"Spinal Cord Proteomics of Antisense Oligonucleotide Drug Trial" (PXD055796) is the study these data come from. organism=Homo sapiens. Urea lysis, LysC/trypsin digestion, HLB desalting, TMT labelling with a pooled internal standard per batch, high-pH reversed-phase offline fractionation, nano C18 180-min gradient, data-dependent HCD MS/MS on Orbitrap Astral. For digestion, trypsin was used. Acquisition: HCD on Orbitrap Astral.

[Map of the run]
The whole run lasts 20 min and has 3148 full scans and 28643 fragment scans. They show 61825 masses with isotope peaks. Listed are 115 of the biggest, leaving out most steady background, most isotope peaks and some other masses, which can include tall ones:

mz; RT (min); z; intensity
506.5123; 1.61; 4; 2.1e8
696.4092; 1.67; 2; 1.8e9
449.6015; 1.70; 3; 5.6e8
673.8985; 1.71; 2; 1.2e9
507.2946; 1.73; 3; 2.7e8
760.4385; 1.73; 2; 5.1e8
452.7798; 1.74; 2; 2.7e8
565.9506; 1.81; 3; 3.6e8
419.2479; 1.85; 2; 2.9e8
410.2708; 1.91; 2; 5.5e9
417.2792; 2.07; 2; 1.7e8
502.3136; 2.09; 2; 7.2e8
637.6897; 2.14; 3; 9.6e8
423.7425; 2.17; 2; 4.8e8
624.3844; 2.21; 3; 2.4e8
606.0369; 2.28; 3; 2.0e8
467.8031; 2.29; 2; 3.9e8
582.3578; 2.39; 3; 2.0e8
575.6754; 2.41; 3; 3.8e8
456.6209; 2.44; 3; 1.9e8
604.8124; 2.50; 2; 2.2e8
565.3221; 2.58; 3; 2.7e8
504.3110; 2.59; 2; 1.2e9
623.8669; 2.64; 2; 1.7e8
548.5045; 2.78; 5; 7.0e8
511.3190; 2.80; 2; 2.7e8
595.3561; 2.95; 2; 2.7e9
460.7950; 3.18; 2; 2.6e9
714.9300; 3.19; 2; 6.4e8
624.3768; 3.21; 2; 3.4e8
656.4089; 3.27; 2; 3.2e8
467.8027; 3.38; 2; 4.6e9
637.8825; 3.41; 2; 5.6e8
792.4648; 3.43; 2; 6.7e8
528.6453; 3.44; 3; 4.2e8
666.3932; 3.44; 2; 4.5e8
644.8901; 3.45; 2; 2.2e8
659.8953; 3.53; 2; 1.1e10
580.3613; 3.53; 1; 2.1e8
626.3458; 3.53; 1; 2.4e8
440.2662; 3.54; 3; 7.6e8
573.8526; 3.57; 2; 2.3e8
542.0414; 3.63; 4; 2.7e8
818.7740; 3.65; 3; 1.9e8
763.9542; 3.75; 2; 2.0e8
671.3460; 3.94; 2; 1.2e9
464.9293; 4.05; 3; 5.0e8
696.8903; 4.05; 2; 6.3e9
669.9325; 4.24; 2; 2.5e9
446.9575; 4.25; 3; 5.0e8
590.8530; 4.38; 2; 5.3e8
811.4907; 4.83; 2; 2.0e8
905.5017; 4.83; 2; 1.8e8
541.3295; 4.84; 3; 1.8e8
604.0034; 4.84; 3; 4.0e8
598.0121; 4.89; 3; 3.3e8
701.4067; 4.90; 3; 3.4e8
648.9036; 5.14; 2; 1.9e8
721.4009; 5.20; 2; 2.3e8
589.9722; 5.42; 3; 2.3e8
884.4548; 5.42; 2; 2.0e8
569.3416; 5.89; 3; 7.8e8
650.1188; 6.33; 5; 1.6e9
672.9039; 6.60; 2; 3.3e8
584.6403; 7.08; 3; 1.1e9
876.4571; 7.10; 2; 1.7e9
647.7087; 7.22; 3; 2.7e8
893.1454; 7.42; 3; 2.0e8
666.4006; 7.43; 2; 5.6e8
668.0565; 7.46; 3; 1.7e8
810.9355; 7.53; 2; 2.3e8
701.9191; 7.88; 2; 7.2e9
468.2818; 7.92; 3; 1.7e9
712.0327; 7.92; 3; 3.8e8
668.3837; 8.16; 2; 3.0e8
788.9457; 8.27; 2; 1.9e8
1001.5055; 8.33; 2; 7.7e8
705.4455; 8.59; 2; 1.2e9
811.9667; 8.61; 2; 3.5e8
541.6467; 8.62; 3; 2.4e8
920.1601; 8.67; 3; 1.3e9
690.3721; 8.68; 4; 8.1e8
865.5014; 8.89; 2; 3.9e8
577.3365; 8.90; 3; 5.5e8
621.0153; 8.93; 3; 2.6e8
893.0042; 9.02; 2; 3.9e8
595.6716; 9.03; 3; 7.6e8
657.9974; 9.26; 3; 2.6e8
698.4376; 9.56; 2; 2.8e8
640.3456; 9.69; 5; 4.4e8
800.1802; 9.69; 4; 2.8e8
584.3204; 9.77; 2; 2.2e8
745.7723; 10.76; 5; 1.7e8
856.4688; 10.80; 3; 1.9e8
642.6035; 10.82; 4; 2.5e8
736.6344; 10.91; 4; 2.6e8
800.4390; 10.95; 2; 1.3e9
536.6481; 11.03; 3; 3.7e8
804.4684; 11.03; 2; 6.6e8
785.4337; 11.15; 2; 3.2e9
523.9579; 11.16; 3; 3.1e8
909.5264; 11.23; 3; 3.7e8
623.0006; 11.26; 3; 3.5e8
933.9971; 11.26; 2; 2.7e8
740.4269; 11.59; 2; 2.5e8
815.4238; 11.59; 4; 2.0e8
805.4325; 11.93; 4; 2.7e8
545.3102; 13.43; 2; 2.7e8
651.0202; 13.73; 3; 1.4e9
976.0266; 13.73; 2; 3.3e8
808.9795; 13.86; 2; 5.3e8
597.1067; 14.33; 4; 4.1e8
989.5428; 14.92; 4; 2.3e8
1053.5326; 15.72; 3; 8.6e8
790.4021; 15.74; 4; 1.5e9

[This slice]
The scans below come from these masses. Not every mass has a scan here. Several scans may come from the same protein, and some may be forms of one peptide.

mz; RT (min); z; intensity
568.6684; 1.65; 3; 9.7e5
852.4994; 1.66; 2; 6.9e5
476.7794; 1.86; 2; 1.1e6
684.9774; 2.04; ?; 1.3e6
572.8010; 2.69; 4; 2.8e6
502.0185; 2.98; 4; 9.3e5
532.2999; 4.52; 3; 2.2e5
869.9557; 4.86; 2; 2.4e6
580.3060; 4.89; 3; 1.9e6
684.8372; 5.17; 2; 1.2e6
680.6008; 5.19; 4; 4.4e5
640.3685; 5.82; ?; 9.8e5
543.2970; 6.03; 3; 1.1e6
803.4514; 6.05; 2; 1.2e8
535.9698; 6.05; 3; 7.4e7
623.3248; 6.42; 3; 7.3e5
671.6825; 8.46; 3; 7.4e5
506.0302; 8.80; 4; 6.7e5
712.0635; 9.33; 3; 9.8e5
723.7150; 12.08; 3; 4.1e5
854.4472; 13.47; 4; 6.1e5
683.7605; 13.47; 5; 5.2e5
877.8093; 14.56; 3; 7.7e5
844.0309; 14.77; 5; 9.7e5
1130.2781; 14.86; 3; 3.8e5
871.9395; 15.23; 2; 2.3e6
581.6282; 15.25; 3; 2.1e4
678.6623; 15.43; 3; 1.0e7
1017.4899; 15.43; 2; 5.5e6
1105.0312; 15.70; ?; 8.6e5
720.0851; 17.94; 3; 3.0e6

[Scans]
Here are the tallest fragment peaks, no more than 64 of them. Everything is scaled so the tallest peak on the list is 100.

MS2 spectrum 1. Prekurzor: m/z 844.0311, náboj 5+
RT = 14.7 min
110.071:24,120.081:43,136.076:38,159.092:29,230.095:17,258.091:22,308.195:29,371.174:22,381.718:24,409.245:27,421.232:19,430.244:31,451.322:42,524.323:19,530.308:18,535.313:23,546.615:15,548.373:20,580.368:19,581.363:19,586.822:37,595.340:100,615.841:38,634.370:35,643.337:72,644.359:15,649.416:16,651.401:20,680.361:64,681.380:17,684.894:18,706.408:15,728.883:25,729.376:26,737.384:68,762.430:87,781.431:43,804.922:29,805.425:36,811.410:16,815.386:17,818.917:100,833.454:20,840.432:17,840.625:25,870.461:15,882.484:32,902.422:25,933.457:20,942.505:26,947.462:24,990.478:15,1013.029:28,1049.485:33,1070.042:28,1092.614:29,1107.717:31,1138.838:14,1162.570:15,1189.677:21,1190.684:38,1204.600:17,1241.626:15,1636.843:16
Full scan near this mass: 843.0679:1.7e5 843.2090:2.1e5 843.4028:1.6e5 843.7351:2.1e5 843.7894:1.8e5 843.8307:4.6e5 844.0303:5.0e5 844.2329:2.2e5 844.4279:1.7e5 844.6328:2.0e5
Ions assigned: 110.071 is imm H, 120.081 is imm F, 136.076 is imm Y, 230.095 is internal PC[Carbamidomethyl]-CO, 258.091 is internal PC[Carbamidomethyl], 308.195 is internal PPI, 371.174 is internal PC[Carbamidomethyl]L, 409.245 is internal PPIT, 451.322 is y1, 530.308 is b6^2, 580.368 is y2, 581.363 is b2, 586.822 is y8-NH3^2, 595.340 is y8^2, 615.841 is b8^2, 680.361 is b9^2, 728.883 is b10-NH3^2, 737.384 is b10^2, 781.431 is y4, 818.917 is b11^2, 882.484 is y5, 947.462 is b13^2, 1092.614 is y7, 1189.677 is y8, 1190.684 is y8 isotope, 1636.843 is b11
Possible peptides:
- [TMTpro]-YLHLLDGNENYPC[Carbamidomethyl]LVDADGDVISFPPITNSEK[TMTpro] selected as M+2 | 0.90
From: Leucine-rich repeat-containing protein 47 (LRRC47, Q8N1G4)

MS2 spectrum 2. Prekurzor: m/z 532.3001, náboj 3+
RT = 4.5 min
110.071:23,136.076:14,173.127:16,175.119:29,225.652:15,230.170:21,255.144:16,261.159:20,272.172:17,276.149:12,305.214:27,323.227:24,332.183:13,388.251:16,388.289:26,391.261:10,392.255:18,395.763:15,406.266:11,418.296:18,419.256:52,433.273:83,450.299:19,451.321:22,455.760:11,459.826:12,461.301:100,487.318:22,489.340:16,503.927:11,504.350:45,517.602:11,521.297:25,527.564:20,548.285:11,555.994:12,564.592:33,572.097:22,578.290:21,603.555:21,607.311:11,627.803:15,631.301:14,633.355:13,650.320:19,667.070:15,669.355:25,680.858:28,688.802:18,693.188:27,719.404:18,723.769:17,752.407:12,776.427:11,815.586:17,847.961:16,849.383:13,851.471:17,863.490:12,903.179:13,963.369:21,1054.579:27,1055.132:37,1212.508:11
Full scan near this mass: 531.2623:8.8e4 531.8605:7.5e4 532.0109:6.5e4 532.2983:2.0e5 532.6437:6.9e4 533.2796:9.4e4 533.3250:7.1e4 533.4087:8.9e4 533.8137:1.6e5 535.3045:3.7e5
Ions assigned: 136.076 is imm Y, 175.119 is y1, 255.144 is y2-NH3, 272.172 is y2, 305.214 is tag ion, 433.273 is b1, 650.320 is y5, 719.404 is b4
Possible peptides:
- [TMTpro]-QQASILSQYPR | 0.55
- something else | 0.45
From: Telomerase protein component 1 (TEP1, Q99973), if the peptide is right

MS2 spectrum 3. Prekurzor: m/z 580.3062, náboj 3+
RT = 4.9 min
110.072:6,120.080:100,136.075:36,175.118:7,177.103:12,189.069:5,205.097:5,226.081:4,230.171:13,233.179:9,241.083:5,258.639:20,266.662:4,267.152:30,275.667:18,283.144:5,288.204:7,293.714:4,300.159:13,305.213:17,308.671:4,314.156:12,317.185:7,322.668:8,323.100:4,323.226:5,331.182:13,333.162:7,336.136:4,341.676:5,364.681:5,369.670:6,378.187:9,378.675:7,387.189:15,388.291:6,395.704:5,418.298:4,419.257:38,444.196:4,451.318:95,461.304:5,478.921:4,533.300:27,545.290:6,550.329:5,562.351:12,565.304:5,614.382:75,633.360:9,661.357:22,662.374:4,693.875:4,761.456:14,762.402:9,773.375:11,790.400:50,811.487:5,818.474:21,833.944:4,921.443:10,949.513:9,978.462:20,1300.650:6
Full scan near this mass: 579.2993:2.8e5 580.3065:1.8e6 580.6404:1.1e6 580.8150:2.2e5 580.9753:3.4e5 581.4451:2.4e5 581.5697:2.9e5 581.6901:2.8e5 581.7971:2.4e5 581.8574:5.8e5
Ions assigned: 120.080 is imm F, 136.075 is imm Y, 177.103 is internal GF-CO, 189.069 is internal MG, 205.097 is internal GF, 305.213 is tag ion, 336.136 is internal MGF, 419.257 is b1, 451.318 is y1, 533.300 is b2, 614.382 is y2, 633.360 is a3, 661.357 is b3, 761.456 is y3, 762.402 is a4, 773.375 is b4-NH3, 790.400 is b4, 818.474 is y4, 921.443 is b5, 949.513 is y5, 978.462 is b6
Possible peptides:
- [TMTpro]-NNQEMGFYK[TMTpro] | 0.99
From: Spectrin beta chain, non-erythrocytic 1 (SPTBN1, Q01082)

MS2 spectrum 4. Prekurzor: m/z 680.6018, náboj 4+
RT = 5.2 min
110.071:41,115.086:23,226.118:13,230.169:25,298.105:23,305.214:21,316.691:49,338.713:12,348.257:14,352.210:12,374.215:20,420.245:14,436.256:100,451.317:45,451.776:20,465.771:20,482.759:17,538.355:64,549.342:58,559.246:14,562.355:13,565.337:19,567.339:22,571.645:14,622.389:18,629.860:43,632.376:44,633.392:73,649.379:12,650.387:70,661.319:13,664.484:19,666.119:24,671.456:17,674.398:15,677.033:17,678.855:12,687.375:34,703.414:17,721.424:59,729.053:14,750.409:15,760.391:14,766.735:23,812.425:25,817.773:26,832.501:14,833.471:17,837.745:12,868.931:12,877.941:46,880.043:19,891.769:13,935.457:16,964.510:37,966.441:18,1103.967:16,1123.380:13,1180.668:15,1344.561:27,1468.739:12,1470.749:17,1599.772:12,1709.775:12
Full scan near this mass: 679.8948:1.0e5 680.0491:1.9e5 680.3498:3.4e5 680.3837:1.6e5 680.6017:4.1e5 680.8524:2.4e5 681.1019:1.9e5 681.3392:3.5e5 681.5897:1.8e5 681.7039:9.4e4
Ions assigned: 110.071 is imm H, 305.214 is tag ion, 420.245 is y8^3, 436.256 is b1, 451.317 is y1, 451.776 is y5^2, 538.355 is y2, 549.342 is b2, 565.337 is y7^2, 622.389 is a3, 629.860 is y8^2, 632.376 is b3-H2O, 650.387 is b3, 678.855 is y9-NH3^2, 687.375 is y9^2, 703.414 is b4-H2O, 721.424 is b4, 760.391 is y10-NH3^2, 812.425 is y11^2, 868.931 is y12-H2O^2, 877.941 is y12^2, 935.457 is y13^2, 964.510 is b6
Possible peptides:
- [TMTpro]-MLTAQDMSYDEARNLHSK[TMTpro] selected as M+1 | 0.99
From: Spectrin beta chain, non-erythrocytic 1 (SPTBN1, Q01082)

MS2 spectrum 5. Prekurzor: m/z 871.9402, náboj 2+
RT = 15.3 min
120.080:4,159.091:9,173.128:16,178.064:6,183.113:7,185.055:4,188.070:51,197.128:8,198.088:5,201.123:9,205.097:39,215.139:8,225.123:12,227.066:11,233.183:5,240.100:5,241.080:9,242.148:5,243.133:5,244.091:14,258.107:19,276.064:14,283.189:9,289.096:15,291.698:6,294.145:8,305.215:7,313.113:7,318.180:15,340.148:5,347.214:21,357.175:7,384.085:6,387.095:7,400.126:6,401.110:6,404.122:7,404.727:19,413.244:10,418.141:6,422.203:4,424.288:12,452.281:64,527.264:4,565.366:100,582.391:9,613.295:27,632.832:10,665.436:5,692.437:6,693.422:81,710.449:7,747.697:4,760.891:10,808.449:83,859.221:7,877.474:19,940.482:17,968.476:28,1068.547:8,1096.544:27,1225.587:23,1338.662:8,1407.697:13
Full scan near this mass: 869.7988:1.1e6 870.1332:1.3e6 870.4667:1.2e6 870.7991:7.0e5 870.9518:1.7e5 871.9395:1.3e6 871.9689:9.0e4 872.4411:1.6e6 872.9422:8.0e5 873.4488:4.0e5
Ions assigned: 120.080 is imm F, 159.091 is imm W, 173.128 is internal LS-CO, 183.113 is internal LS-H2O, 201.123 is internal LS, 205.097 is y1, 215.139 is internal EL-CO, 225.123 is internal EL-H2O, 242.148 is internal LQ, 243.133 is internal EL, 244.091 is internal QD, 258.107 is internal QE, 276.064 is internal DC[Carbamidomethyl], 289.096 is internal C[Carbamidomethyl]Q, 305.215 is tag ion, 318.180 is y2, 357.175 is internal LQD, 404.122 is internal QDC[Carbamidomethyl], 424.288 is a1, 452.281 is b1, 565.366 is b2, 693.422 is b3, 808.449 is b4, 940.482 is a5, 968.476 is b5, 1068.547 is a6, 1096.544 is b6, 1225.587 is b7, 1338.662 is b8, 1407.697 is b9-H2O
Possible peptides:
- [TMTpro]-FLQDC[Carbamidomethyl]QELSLW | 0.99
From: Spectrin beta chain, non-erythrocytic 1 (SPTBN1, Q01082)

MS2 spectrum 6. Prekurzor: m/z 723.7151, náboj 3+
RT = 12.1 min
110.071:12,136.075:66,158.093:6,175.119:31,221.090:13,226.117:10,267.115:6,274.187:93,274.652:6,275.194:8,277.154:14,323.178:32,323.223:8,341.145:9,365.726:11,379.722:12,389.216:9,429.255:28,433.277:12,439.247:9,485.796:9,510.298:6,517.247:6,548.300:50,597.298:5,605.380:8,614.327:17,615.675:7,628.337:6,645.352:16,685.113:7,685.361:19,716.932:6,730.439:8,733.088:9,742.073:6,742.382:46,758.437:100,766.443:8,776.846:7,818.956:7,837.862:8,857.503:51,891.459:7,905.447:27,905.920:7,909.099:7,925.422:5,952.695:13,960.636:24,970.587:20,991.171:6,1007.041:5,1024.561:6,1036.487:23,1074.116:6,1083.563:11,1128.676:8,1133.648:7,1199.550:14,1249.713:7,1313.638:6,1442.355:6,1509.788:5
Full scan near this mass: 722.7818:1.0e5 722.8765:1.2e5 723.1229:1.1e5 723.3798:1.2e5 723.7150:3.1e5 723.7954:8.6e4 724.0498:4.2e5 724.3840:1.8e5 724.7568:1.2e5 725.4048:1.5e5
Ions assigned: 136.075 is imm Y, 158.093 is y1-NH3, 175.119 is y1, 221.090 is internal YG, 226.117 is internal PQ, 274.187 is y2, 277.154 is internal LY, 341.145 is internal PQD, 389.216 is y3, 433.277 is b1, 548.300 is b2, 597.298 is y5-NH3, 614.327 is y5, 645.352 is b3, 685.361 is y6, 730.439 is a4, 742.382 is y7, 758.437 is b4, 857.503 is b5, 905.447 is y8, 970.587 is b6, 1036.487 is y9, 1133.648 is b7, 1199.550 is y10
Possible peptides:
- [TMTpro]-QDPLVLYMYGAPQDVR | 0.99
From: FYVE, RhoGEF and PH domain-containing protein 4 (FGD4, Q96M96)

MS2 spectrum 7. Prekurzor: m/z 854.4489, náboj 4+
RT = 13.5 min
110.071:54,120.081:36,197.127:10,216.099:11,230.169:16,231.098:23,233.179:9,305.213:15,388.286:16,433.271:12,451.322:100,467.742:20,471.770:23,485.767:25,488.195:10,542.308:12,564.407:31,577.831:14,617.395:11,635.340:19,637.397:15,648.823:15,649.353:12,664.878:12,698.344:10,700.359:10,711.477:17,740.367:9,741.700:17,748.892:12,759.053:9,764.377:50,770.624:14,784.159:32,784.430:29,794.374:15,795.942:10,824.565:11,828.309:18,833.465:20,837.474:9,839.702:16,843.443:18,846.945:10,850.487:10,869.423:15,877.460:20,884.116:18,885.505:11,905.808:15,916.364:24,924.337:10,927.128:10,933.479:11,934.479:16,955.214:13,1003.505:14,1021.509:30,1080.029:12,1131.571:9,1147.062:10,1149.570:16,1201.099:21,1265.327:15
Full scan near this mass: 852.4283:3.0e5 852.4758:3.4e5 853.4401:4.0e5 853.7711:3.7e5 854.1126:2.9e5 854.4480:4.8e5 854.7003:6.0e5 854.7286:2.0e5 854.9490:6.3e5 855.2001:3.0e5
Ions assigned: 110.071 is imm H, 305.213 is tag ion, 451.322 is y1, 485.767 is b6^2, 542.308 is b7^2, 577.831 is b8^2, 635.340 is b9^2, 637.397 is y2, 833.465 is b5, 837.474 is y4, 933.479 is b15-NH3^2, 1147.062 is b19^2
Possible peptides:
- [TMTpro]-VDTVNHLADELINSGHSDAATIAEWK[TMTpro] | 0.90
From: Spectrin beta chain, non-erythrocytic 1 (SPTBN1, Q01082)

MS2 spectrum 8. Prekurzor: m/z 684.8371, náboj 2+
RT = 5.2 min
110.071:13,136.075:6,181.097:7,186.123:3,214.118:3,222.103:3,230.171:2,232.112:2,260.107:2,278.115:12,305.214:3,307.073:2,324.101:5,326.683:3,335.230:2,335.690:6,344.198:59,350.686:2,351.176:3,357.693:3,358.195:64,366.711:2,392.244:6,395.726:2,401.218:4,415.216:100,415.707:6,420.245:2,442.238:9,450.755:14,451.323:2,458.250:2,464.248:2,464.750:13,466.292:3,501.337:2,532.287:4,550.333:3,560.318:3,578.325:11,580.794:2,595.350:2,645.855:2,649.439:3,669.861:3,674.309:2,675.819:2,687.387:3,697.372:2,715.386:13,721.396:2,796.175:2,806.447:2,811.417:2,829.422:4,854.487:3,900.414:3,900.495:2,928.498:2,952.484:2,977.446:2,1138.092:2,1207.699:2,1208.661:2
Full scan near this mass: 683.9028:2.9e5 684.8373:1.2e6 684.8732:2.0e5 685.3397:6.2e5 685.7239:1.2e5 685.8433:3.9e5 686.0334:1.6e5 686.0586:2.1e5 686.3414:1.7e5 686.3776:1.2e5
Ions assigned: 110.071 is imm H, 136.075 is imm Y, 186.123 is internal NV-CO, 214.118 is internal NV, 260.107 is y2-H2O, 278.115 is y2, 305.214 is tag ion, 324.101 is internal YC[Carbamidomethyl], 351.176 is internal HNV, 392.244 is b1, 415.216 is b4^2, 464.750 is b5^2, 550.333 is a2, 560.318 is b2-H2O, 578.325 is b2, 687.387 is a3, 697.372 is b3-H2O, 715.386 is b3, 811.417 is b4-H2O, 829.422 is b4, 900.495 is a5, 928.498 is b5, 977.446 is y7
Possible peptides:
- [TMTpro]-SWHNVYC[Carbamidomethyl]V | 0.98
From: Spectrin beta chain, non-erythrocytic 1 (SPTBN1, Q01082)

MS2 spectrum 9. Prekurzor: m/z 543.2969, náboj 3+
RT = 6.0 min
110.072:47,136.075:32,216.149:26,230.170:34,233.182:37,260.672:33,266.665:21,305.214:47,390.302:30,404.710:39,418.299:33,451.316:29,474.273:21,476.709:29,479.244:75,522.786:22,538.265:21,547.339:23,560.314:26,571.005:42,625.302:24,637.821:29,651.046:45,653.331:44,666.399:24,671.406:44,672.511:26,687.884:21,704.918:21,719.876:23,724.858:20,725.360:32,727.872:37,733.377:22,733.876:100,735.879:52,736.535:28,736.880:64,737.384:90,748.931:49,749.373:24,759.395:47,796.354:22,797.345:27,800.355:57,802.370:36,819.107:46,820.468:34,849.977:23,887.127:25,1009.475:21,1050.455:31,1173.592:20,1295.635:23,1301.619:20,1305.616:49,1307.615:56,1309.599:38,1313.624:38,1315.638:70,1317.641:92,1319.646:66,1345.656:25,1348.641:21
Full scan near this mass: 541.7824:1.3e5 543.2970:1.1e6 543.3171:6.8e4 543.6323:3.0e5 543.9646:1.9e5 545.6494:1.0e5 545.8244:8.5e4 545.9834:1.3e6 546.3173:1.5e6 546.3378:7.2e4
Ions assigned: 136.075 is imm Y, 305.214 is tag ion, 390.302 is a1, 404.710 is y4^2, 418.299 is b1, 451.316 is y1, 671.406 is y3, 820.468 is b5
Possible peptides:
- [TMTpro]-ILSSDDYGK[TMTpro] with a sodium ion in place of a proton (+21.982 Da); the site is not settled | 0.35
- something else | 0.65
From: Spectrin beta chain, non-erythrocytic 1 (SPTBN1, Q01082), if the peptide is right

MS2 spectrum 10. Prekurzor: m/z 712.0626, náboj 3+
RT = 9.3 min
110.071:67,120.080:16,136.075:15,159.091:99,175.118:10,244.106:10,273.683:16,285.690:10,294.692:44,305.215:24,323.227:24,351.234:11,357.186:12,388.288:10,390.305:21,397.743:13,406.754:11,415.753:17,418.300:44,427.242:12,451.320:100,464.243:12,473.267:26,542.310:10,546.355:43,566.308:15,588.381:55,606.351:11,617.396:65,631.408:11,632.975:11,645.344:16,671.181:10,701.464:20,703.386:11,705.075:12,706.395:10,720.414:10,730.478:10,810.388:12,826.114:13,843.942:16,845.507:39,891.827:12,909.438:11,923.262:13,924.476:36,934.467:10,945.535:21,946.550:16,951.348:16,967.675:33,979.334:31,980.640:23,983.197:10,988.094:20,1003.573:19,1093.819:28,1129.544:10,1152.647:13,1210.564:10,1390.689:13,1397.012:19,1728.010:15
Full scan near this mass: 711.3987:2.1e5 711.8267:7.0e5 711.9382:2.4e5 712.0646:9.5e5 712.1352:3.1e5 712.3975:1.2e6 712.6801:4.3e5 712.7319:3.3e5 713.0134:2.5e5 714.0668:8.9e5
Ions assigned: 110.071 is imm H, 159.091 is imm W, 244.106 is internal GW, 294.692 is y2^2, 305.215 is tag ion, 351.234 is y3^2, 390.305 is a1, 406.754 is y4-H2O^2, 415.753 is y4^2, 418.300 is b1, 451.320 is y1, 473.267 is y5^2, 546.355 is b2, 566.308 is y6^2, 588.381 is y2, 617.396 is b3, 645.344 is y8^2, 701.464 is y3, 706.395 is p-NH3^3, 730.478 is b4, 845.507 is b5, 945.535 is y5, 946.550 is b6, 1003.573 is b7
Possible peptides:
- [TMTpro]-LQALDTGWN[Deamidated]ELHK[TMTpro] | 0.98
From: Spectrin beta chain, non-erythrocytic 1 (SPTBN1, Q01082)

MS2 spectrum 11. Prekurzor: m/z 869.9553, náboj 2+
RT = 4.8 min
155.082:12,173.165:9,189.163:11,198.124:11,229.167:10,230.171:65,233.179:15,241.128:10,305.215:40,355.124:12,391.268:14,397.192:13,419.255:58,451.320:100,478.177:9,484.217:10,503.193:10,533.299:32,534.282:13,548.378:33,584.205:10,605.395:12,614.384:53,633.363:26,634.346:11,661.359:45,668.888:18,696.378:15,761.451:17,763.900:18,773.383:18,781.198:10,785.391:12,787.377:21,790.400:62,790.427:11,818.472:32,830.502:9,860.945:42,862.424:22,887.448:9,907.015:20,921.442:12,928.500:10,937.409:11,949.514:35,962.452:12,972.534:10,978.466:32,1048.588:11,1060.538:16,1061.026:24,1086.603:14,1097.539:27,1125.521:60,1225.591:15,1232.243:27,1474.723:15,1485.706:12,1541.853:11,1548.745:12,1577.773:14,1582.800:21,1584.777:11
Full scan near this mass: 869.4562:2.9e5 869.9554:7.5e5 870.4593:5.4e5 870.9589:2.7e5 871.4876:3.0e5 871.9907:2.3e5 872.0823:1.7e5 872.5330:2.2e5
The same neutral mass as scan 3, at another charge and at about the same time. Shared peaks include scan 3's b4, b5, b6, y1, y2, y3, y4 and y5.
Ions assigned: 305.215 is tag ion, 419.255 is b1, 451.320 is y1, 503.193 is internal NQEM, 533.299 is b2, 614.384 is y2, 633.363 is a3, 661.359 is b3, 761.451 is y3, 790.400 is b4, 818.472 is y4, 860.945 is p-H2O^2, 921.442 is b5, 949.514 is y5, 978.466 is b6, 1060.538 is y6-H2O
Possible peptides:
- [TMTpro]-NNQEMGFYK[TMTpro] | 0.99
From: Spectrin beta chain, non-erythrocytic 1 (SPTBN1, Q01082)

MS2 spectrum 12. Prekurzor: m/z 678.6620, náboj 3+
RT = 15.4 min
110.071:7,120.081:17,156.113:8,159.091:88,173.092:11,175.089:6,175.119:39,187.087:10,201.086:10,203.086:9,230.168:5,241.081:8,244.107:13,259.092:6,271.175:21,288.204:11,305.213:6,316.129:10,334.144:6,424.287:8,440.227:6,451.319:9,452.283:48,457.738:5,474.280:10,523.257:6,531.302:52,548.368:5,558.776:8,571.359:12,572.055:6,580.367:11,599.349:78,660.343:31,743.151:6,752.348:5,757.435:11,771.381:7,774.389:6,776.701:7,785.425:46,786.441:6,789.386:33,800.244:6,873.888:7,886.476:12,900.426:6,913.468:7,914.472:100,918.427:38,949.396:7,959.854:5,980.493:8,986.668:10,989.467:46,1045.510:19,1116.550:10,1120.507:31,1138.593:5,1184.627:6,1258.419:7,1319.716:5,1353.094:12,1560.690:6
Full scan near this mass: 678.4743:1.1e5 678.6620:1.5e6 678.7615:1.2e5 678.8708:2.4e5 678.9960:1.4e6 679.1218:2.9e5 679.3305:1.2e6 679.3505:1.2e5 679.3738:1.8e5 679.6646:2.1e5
Ions assigned: 120.081 is imm F, 159.091 is imm W, 173.092 is internal AE-CO, 175.089 is internal MA-CO, 175.119 is y1, 201.086 is internal AE, 203.086 is internal MA, 241.081 is internal EE-H2O, 244.107 is internal GW, 259.092 is internal EE, 271.175 is y2-NH3, 288.204 is y2, 305.213 is tag ion, 316.129 is internal WE, 424.287 is a1, 452.283 is b1, 474.280 is y3, 531.302 is y4, 571.359 is a2, 599.349 is b2, 660.343 is y5, 757.435 is a3, 771.381 is y6-H2O, 785.425 is b3, 789.386 is y6, 886.476 is a4, 900.426 is y7-H2O, 914.472 is b4, 918.427 is y7, 989.467 is y8, 1045.510 is b5, 1116.550 is b6, 1120.507 is y9, 1560.690 is b10
Possible peptides:
- [TMTpro]-FFWEMAEEEGWIR | 0.99
From: Spectrin beta chain, non-erythrocytic 1 (SPTBN1, Q01082)

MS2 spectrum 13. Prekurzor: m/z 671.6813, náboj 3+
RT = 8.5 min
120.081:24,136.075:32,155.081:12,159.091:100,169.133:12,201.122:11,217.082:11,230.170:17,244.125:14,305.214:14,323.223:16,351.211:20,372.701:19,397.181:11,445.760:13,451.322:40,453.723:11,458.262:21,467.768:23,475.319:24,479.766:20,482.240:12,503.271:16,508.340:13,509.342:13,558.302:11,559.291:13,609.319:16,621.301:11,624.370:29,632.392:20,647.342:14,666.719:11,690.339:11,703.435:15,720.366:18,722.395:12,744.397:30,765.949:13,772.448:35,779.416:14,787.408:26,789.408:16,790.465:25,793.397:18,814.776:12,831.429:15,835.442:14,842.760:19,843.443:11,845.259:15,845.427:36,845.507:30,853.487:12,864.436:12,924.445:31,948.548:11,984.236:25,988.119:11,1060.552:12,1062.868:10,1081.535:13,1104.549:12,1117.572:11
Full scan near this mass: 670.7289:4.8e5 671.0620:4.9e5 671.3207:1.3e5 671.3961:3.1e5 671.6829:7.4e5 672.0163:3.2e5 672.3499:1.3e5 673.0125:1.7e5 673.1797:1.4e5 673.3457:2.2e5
Ions assigned: 136.075 is imm Y, 159.091 is imm W, 305.214 is tag ion, 632.392 is b3, 703.435 is b4, 772.448 is b5-H2O, 787.408 is y7, 790.465 is b5
Possible peptides:
- [TMTpro]-VLDASWYSPGTR[Deamidated]EAR | 0.30
- something else | 0.70
From: Thiosulfate sulfurtransferase (TST, Q16762), if the peptide is right

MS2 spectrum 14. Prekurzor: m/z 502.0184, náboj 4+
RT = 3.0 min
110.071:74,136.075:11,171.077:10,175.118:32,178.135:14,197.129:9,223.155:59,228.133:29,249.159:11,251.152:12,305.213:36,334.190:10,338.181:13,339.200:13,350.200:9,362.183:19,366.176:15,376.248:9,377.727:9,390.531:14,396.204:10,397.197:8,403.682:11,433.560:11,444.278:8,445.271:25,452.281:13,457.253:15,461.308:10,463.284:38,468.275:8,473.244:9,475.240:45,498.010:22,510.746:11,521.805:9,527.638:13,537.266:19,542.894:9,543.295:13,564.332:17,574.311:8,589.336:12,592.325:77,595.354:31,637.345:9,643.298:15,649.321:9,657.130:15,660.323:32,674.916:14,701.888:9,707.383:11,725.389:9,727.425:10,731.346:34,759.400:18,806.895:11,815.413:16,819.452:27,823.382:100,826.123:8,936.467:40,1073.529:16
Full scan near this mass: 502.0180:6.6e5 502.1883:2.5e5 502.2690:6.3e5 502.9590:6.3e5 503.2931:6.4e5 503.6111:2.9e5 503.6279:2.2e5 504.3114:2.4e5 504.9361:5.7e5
Ions assigned: 110.071 is imm H, 136.075 is imm Y, 175.118 is y1, 223.155 is internal LH-CO, 228.133 is internal VQ, 251.152 is internal LH, 305.213 is tag ion, 338.181 is y2, 376.248 is b1, 396.204 is y9^3, 403.682 is y6-NH3^2, 445.271 is b2-H2O, 463.284 is b2, 475.240 is y3, 537.266 is y8^2, 564.332 is a3, 574.311 is b3-H2O, 592.325 is b3, 643.298 is y5-NH3, 649.321 is y10-NH3^2, 660.323 is y5, 701.888 is b10^2, 707.383 is y11^2, 806.895 is y13-NH3^2, 815.413 is y13^2, 819.452 is b5, 823.382 is y6, 936.467 is y7, 1073.529 is y8
Possible peptides:
- [TMTpro]-ASEVQLHLYGQHYR | 0.99
From: Ectonucleoside triphosphate diphosphohydrolase 2 (ENTPD2, Q9Y5L3)

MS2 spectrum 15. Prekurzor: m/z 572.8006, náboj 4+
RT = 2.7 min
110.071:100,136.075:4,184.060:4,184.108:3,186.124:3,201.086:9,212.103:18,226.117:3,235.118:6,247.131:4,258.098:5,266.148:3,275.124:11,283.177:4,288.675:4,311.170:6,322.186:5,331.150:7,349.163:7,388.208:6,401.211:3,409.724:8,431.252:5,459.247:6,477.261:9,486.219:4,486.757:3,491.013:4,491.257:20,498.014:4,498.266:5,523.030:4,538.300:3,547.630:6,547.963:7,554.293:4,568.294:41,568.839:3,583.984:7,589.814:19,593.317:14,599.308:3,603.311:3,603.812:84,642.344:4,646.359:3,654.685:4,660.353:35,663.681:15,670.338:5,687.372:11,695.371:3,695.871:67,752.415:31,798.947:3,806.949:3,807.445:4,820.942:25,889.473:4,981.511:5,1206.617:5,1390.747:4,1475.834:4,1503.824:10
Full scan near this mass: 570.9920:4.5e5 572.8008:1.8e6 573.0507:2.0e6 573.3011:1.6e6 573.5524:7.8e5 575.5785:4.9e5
Ions assigned: none made
Possible peptides: unassigned

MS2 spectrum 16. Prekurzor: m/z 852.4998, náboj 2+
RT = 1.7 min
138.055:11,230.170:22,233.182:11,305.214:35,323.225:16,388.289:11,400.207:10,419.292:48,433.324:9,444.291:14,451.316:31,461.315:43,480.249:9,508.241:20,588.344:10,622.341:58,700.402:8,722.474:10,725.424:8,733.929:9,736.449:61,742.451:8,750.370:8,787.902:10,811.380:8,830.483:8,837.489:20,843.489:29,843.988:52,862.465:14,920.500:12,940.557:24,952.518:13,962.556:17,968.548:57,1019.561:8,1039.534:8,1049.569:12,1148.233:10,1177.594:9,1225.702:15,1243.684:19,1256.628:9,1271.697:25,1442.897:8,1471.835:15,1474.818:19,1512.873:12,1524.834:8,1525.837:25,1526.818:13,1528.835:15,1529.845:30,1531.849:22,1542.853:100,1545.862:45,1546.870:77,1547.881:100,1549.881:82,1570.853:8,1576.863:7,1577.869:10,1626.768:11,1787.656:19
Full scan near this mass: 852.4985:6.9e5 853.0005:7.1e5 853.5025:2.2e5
Ions assigned: 305.214 is tag ion, 433.324 is a1, 451.316 is y1, 461.315 is b1, 508.241 is internal PPSPE, 622.341 is y9^2, 725.424 is b4-NH3, 736.449 is y4, 742.451 is b4, 843.489 is p-H2O^2, 843.988 is p-NH3^2, 940.557 is a6, 962.556 is y6, 968.548 is b6, 1049.569 is y7, 1243.684 is y9
Possible peptides:
- [TMTpro]-RPPSPEPSTK[TMTpro] | 0.95
From: Spectrin beta chain, non-erythrocytic 1 (SPTBN1, Q01082)

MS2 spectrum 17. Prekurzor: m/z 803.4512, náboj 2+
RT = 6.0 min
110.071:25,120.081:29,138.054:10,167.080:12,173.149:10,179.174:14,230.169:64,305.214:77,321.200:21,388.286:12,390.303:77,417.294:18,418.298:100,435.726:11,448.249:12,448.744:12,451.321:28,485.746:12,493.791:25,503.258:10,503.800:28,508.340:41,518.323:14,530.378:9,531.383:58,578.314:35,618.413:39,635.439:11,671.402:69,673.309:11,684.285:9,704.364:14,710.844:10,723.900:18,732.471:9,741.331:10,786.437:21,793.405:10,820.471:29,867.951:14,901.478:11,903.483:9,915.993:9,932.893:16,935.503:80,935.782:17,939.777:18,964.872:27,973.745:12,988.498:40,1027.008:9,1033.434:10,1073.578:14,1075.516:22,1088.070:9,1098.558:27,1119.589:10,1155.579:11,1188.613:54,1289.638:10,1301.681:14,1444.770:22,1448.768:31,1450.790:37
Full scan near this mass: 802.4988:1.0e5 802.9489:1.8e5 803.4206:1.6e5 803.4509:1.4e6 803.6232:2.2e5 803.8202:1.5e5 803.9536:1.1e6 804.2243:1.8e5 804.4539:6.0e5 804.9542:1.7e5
Ions assigned: 305.214 is tag ion, 390.303 is a1, 418.298 is b1, 451.321 is y1, 485.746 is y6-H2O^2, 508.340 is y2, 531.383 is b2, 618.413 is b3, 671.402 is y3, 786.437 is y4, 820.471 is b5, 935.503 is b6, 988.498 is y6, 1075.516 is y7, 1098.558 is b7, 1155.579 is b8, 1188.613 is y8
Possible peptides:
- [TMTpro]-ILSSDDYGK[TMTpro] | 0.99
From: Spectrin beta chain, non-erythrocytic 1 (SPTBN1, Q01082)

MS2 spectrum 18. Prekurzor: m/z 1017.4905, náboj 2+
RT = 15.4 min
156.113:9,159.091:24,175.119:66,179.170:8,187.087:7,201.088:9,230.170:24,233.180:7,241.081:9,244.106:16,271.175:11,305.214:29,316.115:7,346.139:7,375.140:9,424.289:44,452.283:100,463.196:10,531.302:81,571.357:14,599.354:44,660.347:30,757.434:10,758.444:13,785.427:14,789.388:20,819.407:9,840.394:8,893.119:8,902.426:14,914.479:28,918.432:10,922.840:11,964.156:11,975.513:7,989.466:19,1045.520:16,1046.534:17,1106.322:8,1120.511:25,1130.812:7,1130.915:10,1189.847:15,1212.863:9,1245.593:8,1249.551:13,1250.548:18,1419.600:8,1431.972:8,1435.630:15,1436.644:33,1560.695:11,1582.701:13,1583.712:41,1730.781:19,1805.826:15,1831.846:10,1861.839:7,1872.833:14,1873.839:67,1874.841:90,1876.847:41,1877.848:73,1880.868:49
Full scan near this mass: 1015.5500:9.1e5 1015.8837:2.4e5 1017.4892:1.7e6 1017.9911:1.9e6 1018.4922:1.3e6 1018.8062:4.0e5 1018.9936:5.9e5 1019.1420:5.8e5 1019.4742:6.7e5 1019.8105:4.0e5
The same neutral mass as scan 12, in a different charge state and at about the same time. Shared peaks include that scan's b10, y1, y4, y5, y6, y7, y8 and y9.
Ions assigned: 159.091 is imm W, 175.119 is y1, 201.088 is internal AE, 244.106 is internal GW, 271.175 is y2-NH3, 305.214 is tag ion, 316.115 is internal EEG, 424.289 is a1, 452.283 is b1, 463.196 is internal FWE, 531.302 is y4, 571.357 is a2, 599.354 is b2, 660.347 is y5, 757.434 is a3, 785.427 is b3, 789.388 is y6, 914.479 is b4, 918.432 is y7, 989.466 is y8, 1045.520 is b5, 1120.511 is y9, 1245.593 is b7, 1249.551 is y10, 1250.548 is y10 isotope, 1435.630 is y11, 1560.695 is b10, 1582.701 is y12
Possible peptides:
- [TMTpro]-FFWEMAEEEGWIR | 0.99
From: Spectrin beta chain, non-erythrocytic 1 (SPTBN1, Q01082)

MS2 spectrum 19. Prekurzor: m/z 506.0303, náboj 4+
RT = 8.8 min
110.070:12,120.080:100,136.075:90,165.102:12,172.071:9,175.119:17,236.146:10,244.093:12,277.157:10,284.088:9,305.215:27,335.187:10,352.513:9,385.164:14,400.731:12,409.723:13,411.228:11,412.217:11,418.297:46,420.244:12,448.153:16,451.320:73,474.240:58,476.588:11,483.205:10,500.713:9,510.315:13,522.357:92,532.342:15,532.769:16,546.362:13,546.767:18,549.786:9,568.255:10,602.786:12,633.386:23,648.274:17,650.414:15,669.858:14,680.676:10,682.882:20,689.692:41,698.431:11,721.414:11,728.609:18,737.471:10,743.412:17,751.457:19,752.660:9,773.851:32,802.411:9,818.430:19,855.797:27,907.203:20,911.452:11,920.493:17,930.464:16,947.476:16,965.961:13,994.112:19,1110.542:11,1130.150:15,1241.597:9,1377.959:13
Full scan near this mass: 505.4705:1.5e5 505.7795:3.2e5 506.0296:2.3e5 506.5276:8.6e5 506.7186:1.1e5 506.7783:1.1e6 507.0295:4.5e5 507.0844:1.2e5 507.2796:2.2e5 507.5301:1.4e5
Ions assigned: 120.080 is imm F, 136.075 is imm Y, 305.215 is tag ion, 418.297 is b1, 451.320 is y1, 522.357 is y2, 532.342 is b2, 633.386 is y3-NH3, 650.414 is y3, 818.430 is b5, 930.464 is b6-NH3, 947.476 is b6, 1110.542 is b7
Possible peptides:
- [TMTpro]-LNDGNEYLFQAK[TMTpro] selected as M+1 | 0.99
From: Spectrin beta chain, non-erythrocytic 1 (SPTBN1, Q01082)

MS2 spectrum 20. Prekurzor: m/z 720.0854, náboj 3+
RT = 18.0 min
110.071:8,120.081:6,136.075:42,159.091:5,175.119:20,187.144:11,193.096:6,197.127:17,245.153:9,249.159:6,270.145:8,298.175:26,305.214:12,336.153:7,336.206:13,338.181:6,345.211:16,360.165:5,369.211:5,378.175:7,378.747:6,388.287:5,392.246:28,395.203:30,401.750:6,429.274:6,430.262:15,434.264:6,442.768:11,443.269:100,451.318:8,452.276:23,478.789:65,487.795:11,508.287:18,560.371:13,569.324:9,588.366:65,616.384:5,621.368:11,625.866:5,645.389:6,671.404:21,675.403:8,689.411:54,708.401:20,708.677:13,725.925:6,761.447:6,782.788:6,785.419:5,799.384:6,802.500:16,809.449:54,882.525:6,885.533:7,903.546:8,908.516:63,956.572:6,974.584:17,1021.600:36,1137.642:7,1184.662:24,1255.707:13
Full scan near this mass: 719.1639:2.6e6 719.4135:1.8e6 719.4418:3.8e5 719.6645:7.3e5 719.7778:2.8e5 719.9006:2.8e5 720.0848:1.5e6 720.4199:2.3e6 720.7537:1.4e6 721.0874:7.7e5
Ions assigned: 136.075 is imm Y, 175.119 is y1, 197.127 is internal PV, 298.175 is internal PVT, 305.214 is tag ion, 336.153 is internal TAY, 338.181 is y2, 378.175 is y3-NH3, 392.246 is b1, 395.203 is y3, 508.287 is y4, 560.371 is a3, 588.366 is b3, 621.368 is y5, 671.404 is b4-H2O, 689.411 is b4, 708.401 is y6, 802.500 is b5, 809.449 is y7, 885.533 is b6-H2O, 903.546 is b6, 908.516 is y8, 956.572 is b7-H2O, 974.584 is b7, 1021.600 is y9, 1137.642 is b8, 1184.662 is y10, 1255.707 is y11
Possible peptides:
- [TMTpro]-SPVTLTAYIVTSLLGYR | 0.99
From: CD109 antigen (CD109, Q6YHK3)

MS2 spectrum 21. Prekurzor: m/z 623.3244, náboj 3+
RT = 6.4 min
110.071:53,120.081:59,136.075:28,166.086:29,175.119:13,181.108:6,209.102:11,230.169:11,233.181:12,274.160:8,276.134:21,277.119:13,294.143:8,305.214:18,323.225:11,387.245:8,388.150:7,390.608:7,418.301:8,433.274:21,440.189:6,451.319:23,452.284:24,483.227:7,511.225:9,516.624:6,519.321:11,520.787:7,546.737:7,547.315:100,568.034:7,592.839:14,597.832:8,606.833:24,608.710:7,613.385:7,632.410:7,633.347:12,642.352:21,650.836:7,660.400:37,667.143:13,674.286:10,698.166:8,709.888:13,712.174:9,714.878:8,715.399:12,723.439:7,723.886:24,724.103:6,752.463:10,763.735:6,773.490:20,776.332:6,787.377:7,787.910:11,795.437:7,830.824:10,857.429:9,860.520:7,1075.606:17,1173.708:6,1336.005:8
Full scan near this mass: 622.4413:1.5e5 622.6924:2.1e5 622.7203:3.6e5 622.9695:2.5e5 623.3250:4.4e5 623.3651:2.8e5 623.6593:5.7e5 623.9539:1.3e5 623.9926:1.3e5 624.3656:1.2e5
Ions assigned: 110.071 is imm H, 120.081 is imm F, 136.075 is imm Y, 166.086 is y1, 181.108 is internal HA-CO, 209.102 is internal HA, 276.134 is y2-H2O, 277.119 is y2-NH3, 294.143 is y2, 305.214 is tag ion, 433.274 is b1, 440.189 is internal SQSH, 519.321 is a2, 547.315 is b2, 597.832 is b8-H2O^2, 606.833 is b8^2, 632.410 is a3, 633.347 is b9-H2O^2, 642.352 is b9^2, 660.400 is b3, 714.878 is b10-H2O^2, 723.886 is b10^2, 773.490 is b4, 776.332 is y6-NH3, 787.910 is b11^2, 860.520 is b5, 1075.606 is b7
Possible peptides:
- [TMTpro]-QNLLSQSHAYQQF | 0.99
From: Spectrin beta chain, non-erythrocytic 1 (SPTBN1, Q01082)

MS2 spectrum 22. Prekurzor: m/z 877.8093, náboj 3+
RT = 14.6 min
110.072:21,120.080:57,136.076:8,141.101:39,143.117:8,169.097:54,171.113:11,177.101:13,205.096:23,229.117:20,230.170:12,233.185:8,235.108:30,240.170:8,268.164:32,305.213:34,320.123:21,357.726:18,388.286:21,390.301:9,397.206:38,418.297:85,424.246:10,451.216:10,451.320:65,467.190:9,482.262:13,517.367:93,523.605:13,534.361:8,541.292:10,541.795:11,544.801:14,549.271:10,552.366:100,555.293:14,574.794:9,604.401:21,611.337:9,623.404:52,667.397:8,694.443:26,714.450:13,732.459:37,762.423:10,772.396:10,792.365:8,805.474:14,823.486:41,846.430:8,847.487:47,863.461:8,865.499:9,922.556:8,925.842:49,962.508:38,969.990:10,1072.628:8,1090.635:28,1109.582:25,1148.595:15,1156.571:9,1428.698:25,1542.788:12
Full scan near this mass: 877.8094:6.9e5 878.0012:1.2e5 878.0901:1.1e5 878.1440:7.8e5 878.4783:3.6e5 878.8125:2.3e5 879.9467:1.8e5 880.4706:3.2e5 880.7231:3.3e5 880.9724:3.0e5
Ions assigned: 120.080 is imm F, 141.101 is internal PA-CO, 143.117 is internal AV-CO, 169.097 is internal PA, 171.113 is internal AV, 177.101 is internal FG-CO, 205.096 is internal FG, 229.117 is internal DL, 268.164 is internal PAV, 305.213 is tag ion, 320.123 is internal N[Deamidated]FG, 390.301 is a1, 397.206 is internal DLPA, 418.297 is b1, 451.320 is y1, 467.190 is internal N[Deamidated]FGF, 517.367 is b2, 534.361 is y2-H2O, 552.366 is y2, 604.401 is b3, 623.404 is y3, 694.443 is y4, 714.450 is b4-H2O, 732.459 is b4, 805.474 is y5-H2O, 823.486 is y5, 847.487 is b5, 922.556 is y6, 962.508 is b6, 1072.628 is y8-H2O, 1090.635 is y8, 1109.582 is b7, 1148.595 is b8-H2O, 1428.698 is b10
Possible peptides:
- [TMTpro]-LVSQDN[Deamidated]FGFDLPAVEAATK[TMTpro] | 0.99
From: Spectrin beta chain, non-erythrocytic 1 (SPTBN1, Q01082)

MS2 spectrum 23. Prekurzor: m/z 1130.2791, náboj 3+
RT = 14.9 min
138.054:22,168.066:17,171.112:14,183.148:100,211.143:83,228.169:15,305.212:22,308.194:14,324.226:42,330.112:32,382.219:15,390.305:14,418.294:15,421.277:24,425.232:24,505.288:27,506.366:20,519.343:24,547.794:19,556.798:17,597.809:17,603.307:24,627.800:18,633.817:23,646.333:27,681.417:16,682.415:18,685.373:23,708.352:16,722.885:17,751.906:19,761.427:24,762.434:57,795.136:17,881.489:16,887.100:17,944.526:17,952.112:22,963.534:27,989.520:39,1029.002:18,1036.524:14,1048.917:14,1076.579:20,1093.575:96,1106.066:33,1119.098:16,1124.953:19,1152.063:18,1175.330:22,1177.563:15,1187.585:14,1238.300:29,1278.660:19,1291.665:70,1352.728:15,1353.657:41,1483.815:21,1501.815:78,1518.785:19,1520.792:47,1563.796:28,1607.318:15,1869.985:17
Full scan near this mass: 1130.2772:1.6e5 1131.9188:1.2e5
Ions assigned: 305.212 is tag ion, 308.194 is internal PIP, 324.226 is internal IPI, 390.305 is a1, 418.294 is b1, 421.277 is internal PIPI, 519.343 is b2, 597.809 is y8^2, 633.817 is b8^2, 646.333 is y9^2, 681.417 is y3, 682.415 is y3 isotope, 881.489 is y5, 989.520 is b6-NH3, 1093.575 is y7, 1291.665 is y9, 1353.657 is b9, 1501.815 is y11, 1563.796 is b11, 1869.985 is b14-NH3
Possible peptides:
- [TMTpro]-LTQ[Deamidated]DSRMESPIPILPLPTPDAETEK[TMTpro] selected as M+1 | 0.75
- something else | 0.25
From: Septin-5 (SEPTIN5, Q99719), if the peptide is right

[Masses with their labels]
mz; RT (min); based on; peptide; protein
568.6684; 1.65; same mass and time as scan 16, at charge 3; [TMTpro]-RPPSPEPSTK[TMTpro]; SPTBN1
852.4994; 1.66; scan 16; [TMTpro]-RPPSPEPSTK[TMTpro]; SPTBN1
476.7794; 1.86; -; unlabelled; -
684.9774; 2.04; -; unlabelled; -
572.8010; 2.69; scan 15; unlabelled; -
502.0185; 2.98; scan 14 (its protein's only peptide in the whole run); [TMTpro]-ASEVQLHLYGQHYR; ENTPD2 (rests on one peptide)
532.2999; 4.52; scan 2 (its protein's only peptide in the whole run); [TMTpro]-QQASILSQYPR (uncertain); TEP1, if the peptide is right (rests on one peptide)
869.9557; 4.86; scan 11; [TMTpro]-NNQEMGFYK[TMTpro]; SPTBN1
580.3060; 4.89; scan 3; [TMTpro]-NNQEMGFYK[TMTpro]; SPTBN1
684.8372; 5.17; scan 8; [TMTpro]-SWHNVYC[Carbamidomethyl]V; SPTBN1
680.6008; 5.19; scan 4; [TMTpro]-MLTAQDMSYDEARNLHSK[TMTpro] selected as M+1; SPTBN1
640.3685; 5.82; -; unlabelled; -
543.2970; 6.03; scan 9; [TMTpro]-ILSSDDYGK[TMTpro] with a sodium ion in place of a proton (+21.982 Da); the site is not settled (only a guess); SPTBN1, if the peptide is right
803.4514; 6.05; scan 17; [TMTpro]-ILSSDDYGK[TMTpro]; SPTBN1
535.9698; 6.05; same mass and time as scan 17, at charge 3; [TMTpro]-ILSSDDYGK[TMTpro]; SPTBN1
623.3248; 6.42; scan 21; [TMTpro]-QNLLSQSHAYQQF; SPTBN1
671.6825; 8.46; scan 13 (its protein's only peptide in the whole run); [TMTpro]-VLDASWYSPGTR[Deamidated]EAR (only a guess); TST, if the peptide is right (rests on one peptide)
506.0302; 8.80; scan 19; [TMTpro]-LNDGNEYLFQAK[TMTpro] selected as M+1; SPTBN1
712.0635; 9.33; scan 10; [TMTpro]-LQALDTGWN[Deamidated]ELHK[TMTpro]; SPTBN1
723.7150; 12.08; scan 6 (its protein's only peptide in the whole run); [TMTpro]-QDPLVLYMYGAPQDVR; FGD4 (rests on one peptide)
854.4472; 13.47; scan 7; [TMTpro]-VDTVNHLADELINSGHSDAATIAEWK[TMTpro]; SPTBN1
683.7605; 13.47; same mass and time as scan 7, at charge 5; [TMTpro]-VDTVNHLADELINSGHSDAATIAEWK[TMTpro]; SPTBN1
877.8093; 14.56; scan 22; [TMTpro]-LVSQDN[Deamidated]FGFDLPAVEAATK[TMTpro]; SPTBN1
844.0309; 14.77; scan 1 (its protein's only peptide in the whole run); [TMTpro]-YLHLLDGNENYPC[Carbamidomethyl]LVDADGDVISFPPITNSEK[TMTpro] selected as M+2; LRRC47 (rests on one peptide)
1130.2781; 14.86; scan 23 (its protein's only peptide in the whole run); [TMTpro]-LTQ[Deamidated]DSRMESPIPILPLPTPDAETEK[TMTpro] selected as M+1 (uncertain); SEPTIN5, if the peptide is right (rests on one peptide)
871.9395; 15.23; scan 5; [TMTpro]-FLQDC[Carbamidomethyl]QELSLW; SPTBN1
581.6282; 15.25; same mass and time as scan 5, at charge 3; [TMTpro]-FLQDC[Carbamidomethyl]QELSLW; SPTBN1
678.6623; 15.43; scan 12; [TMTpro]-FFWEMAEEEGWIR; SPTBN1
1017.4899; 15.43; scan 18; [TMTpro]-FFWEMAEEEGWIR; SPTBN1
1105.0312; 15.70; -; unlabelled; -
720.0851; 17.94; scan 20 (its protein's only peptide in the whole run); [TMTpro]-SPVTLTAYIVTSLLGYR; CD109 (rests on one peptide)

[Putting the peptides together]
- Scans 3, 4, 5, 7, 8, 10, 11, 12, 16, 17, 18, 19, 21 and 22: 12 peptides of Spectrin beta chain, non-erythrocytic 1 (SPTBN1, Q01082). These scans cover residues 444-462, 643-655, 660-668, 1144-1156, 1162-1174, 1280-1290, 1295-1312, 1755-1780, 2099-2108, 2221-2228, 2230-2238 and 2279-2290 of its 2364 residues. Scan 9 may belong here too.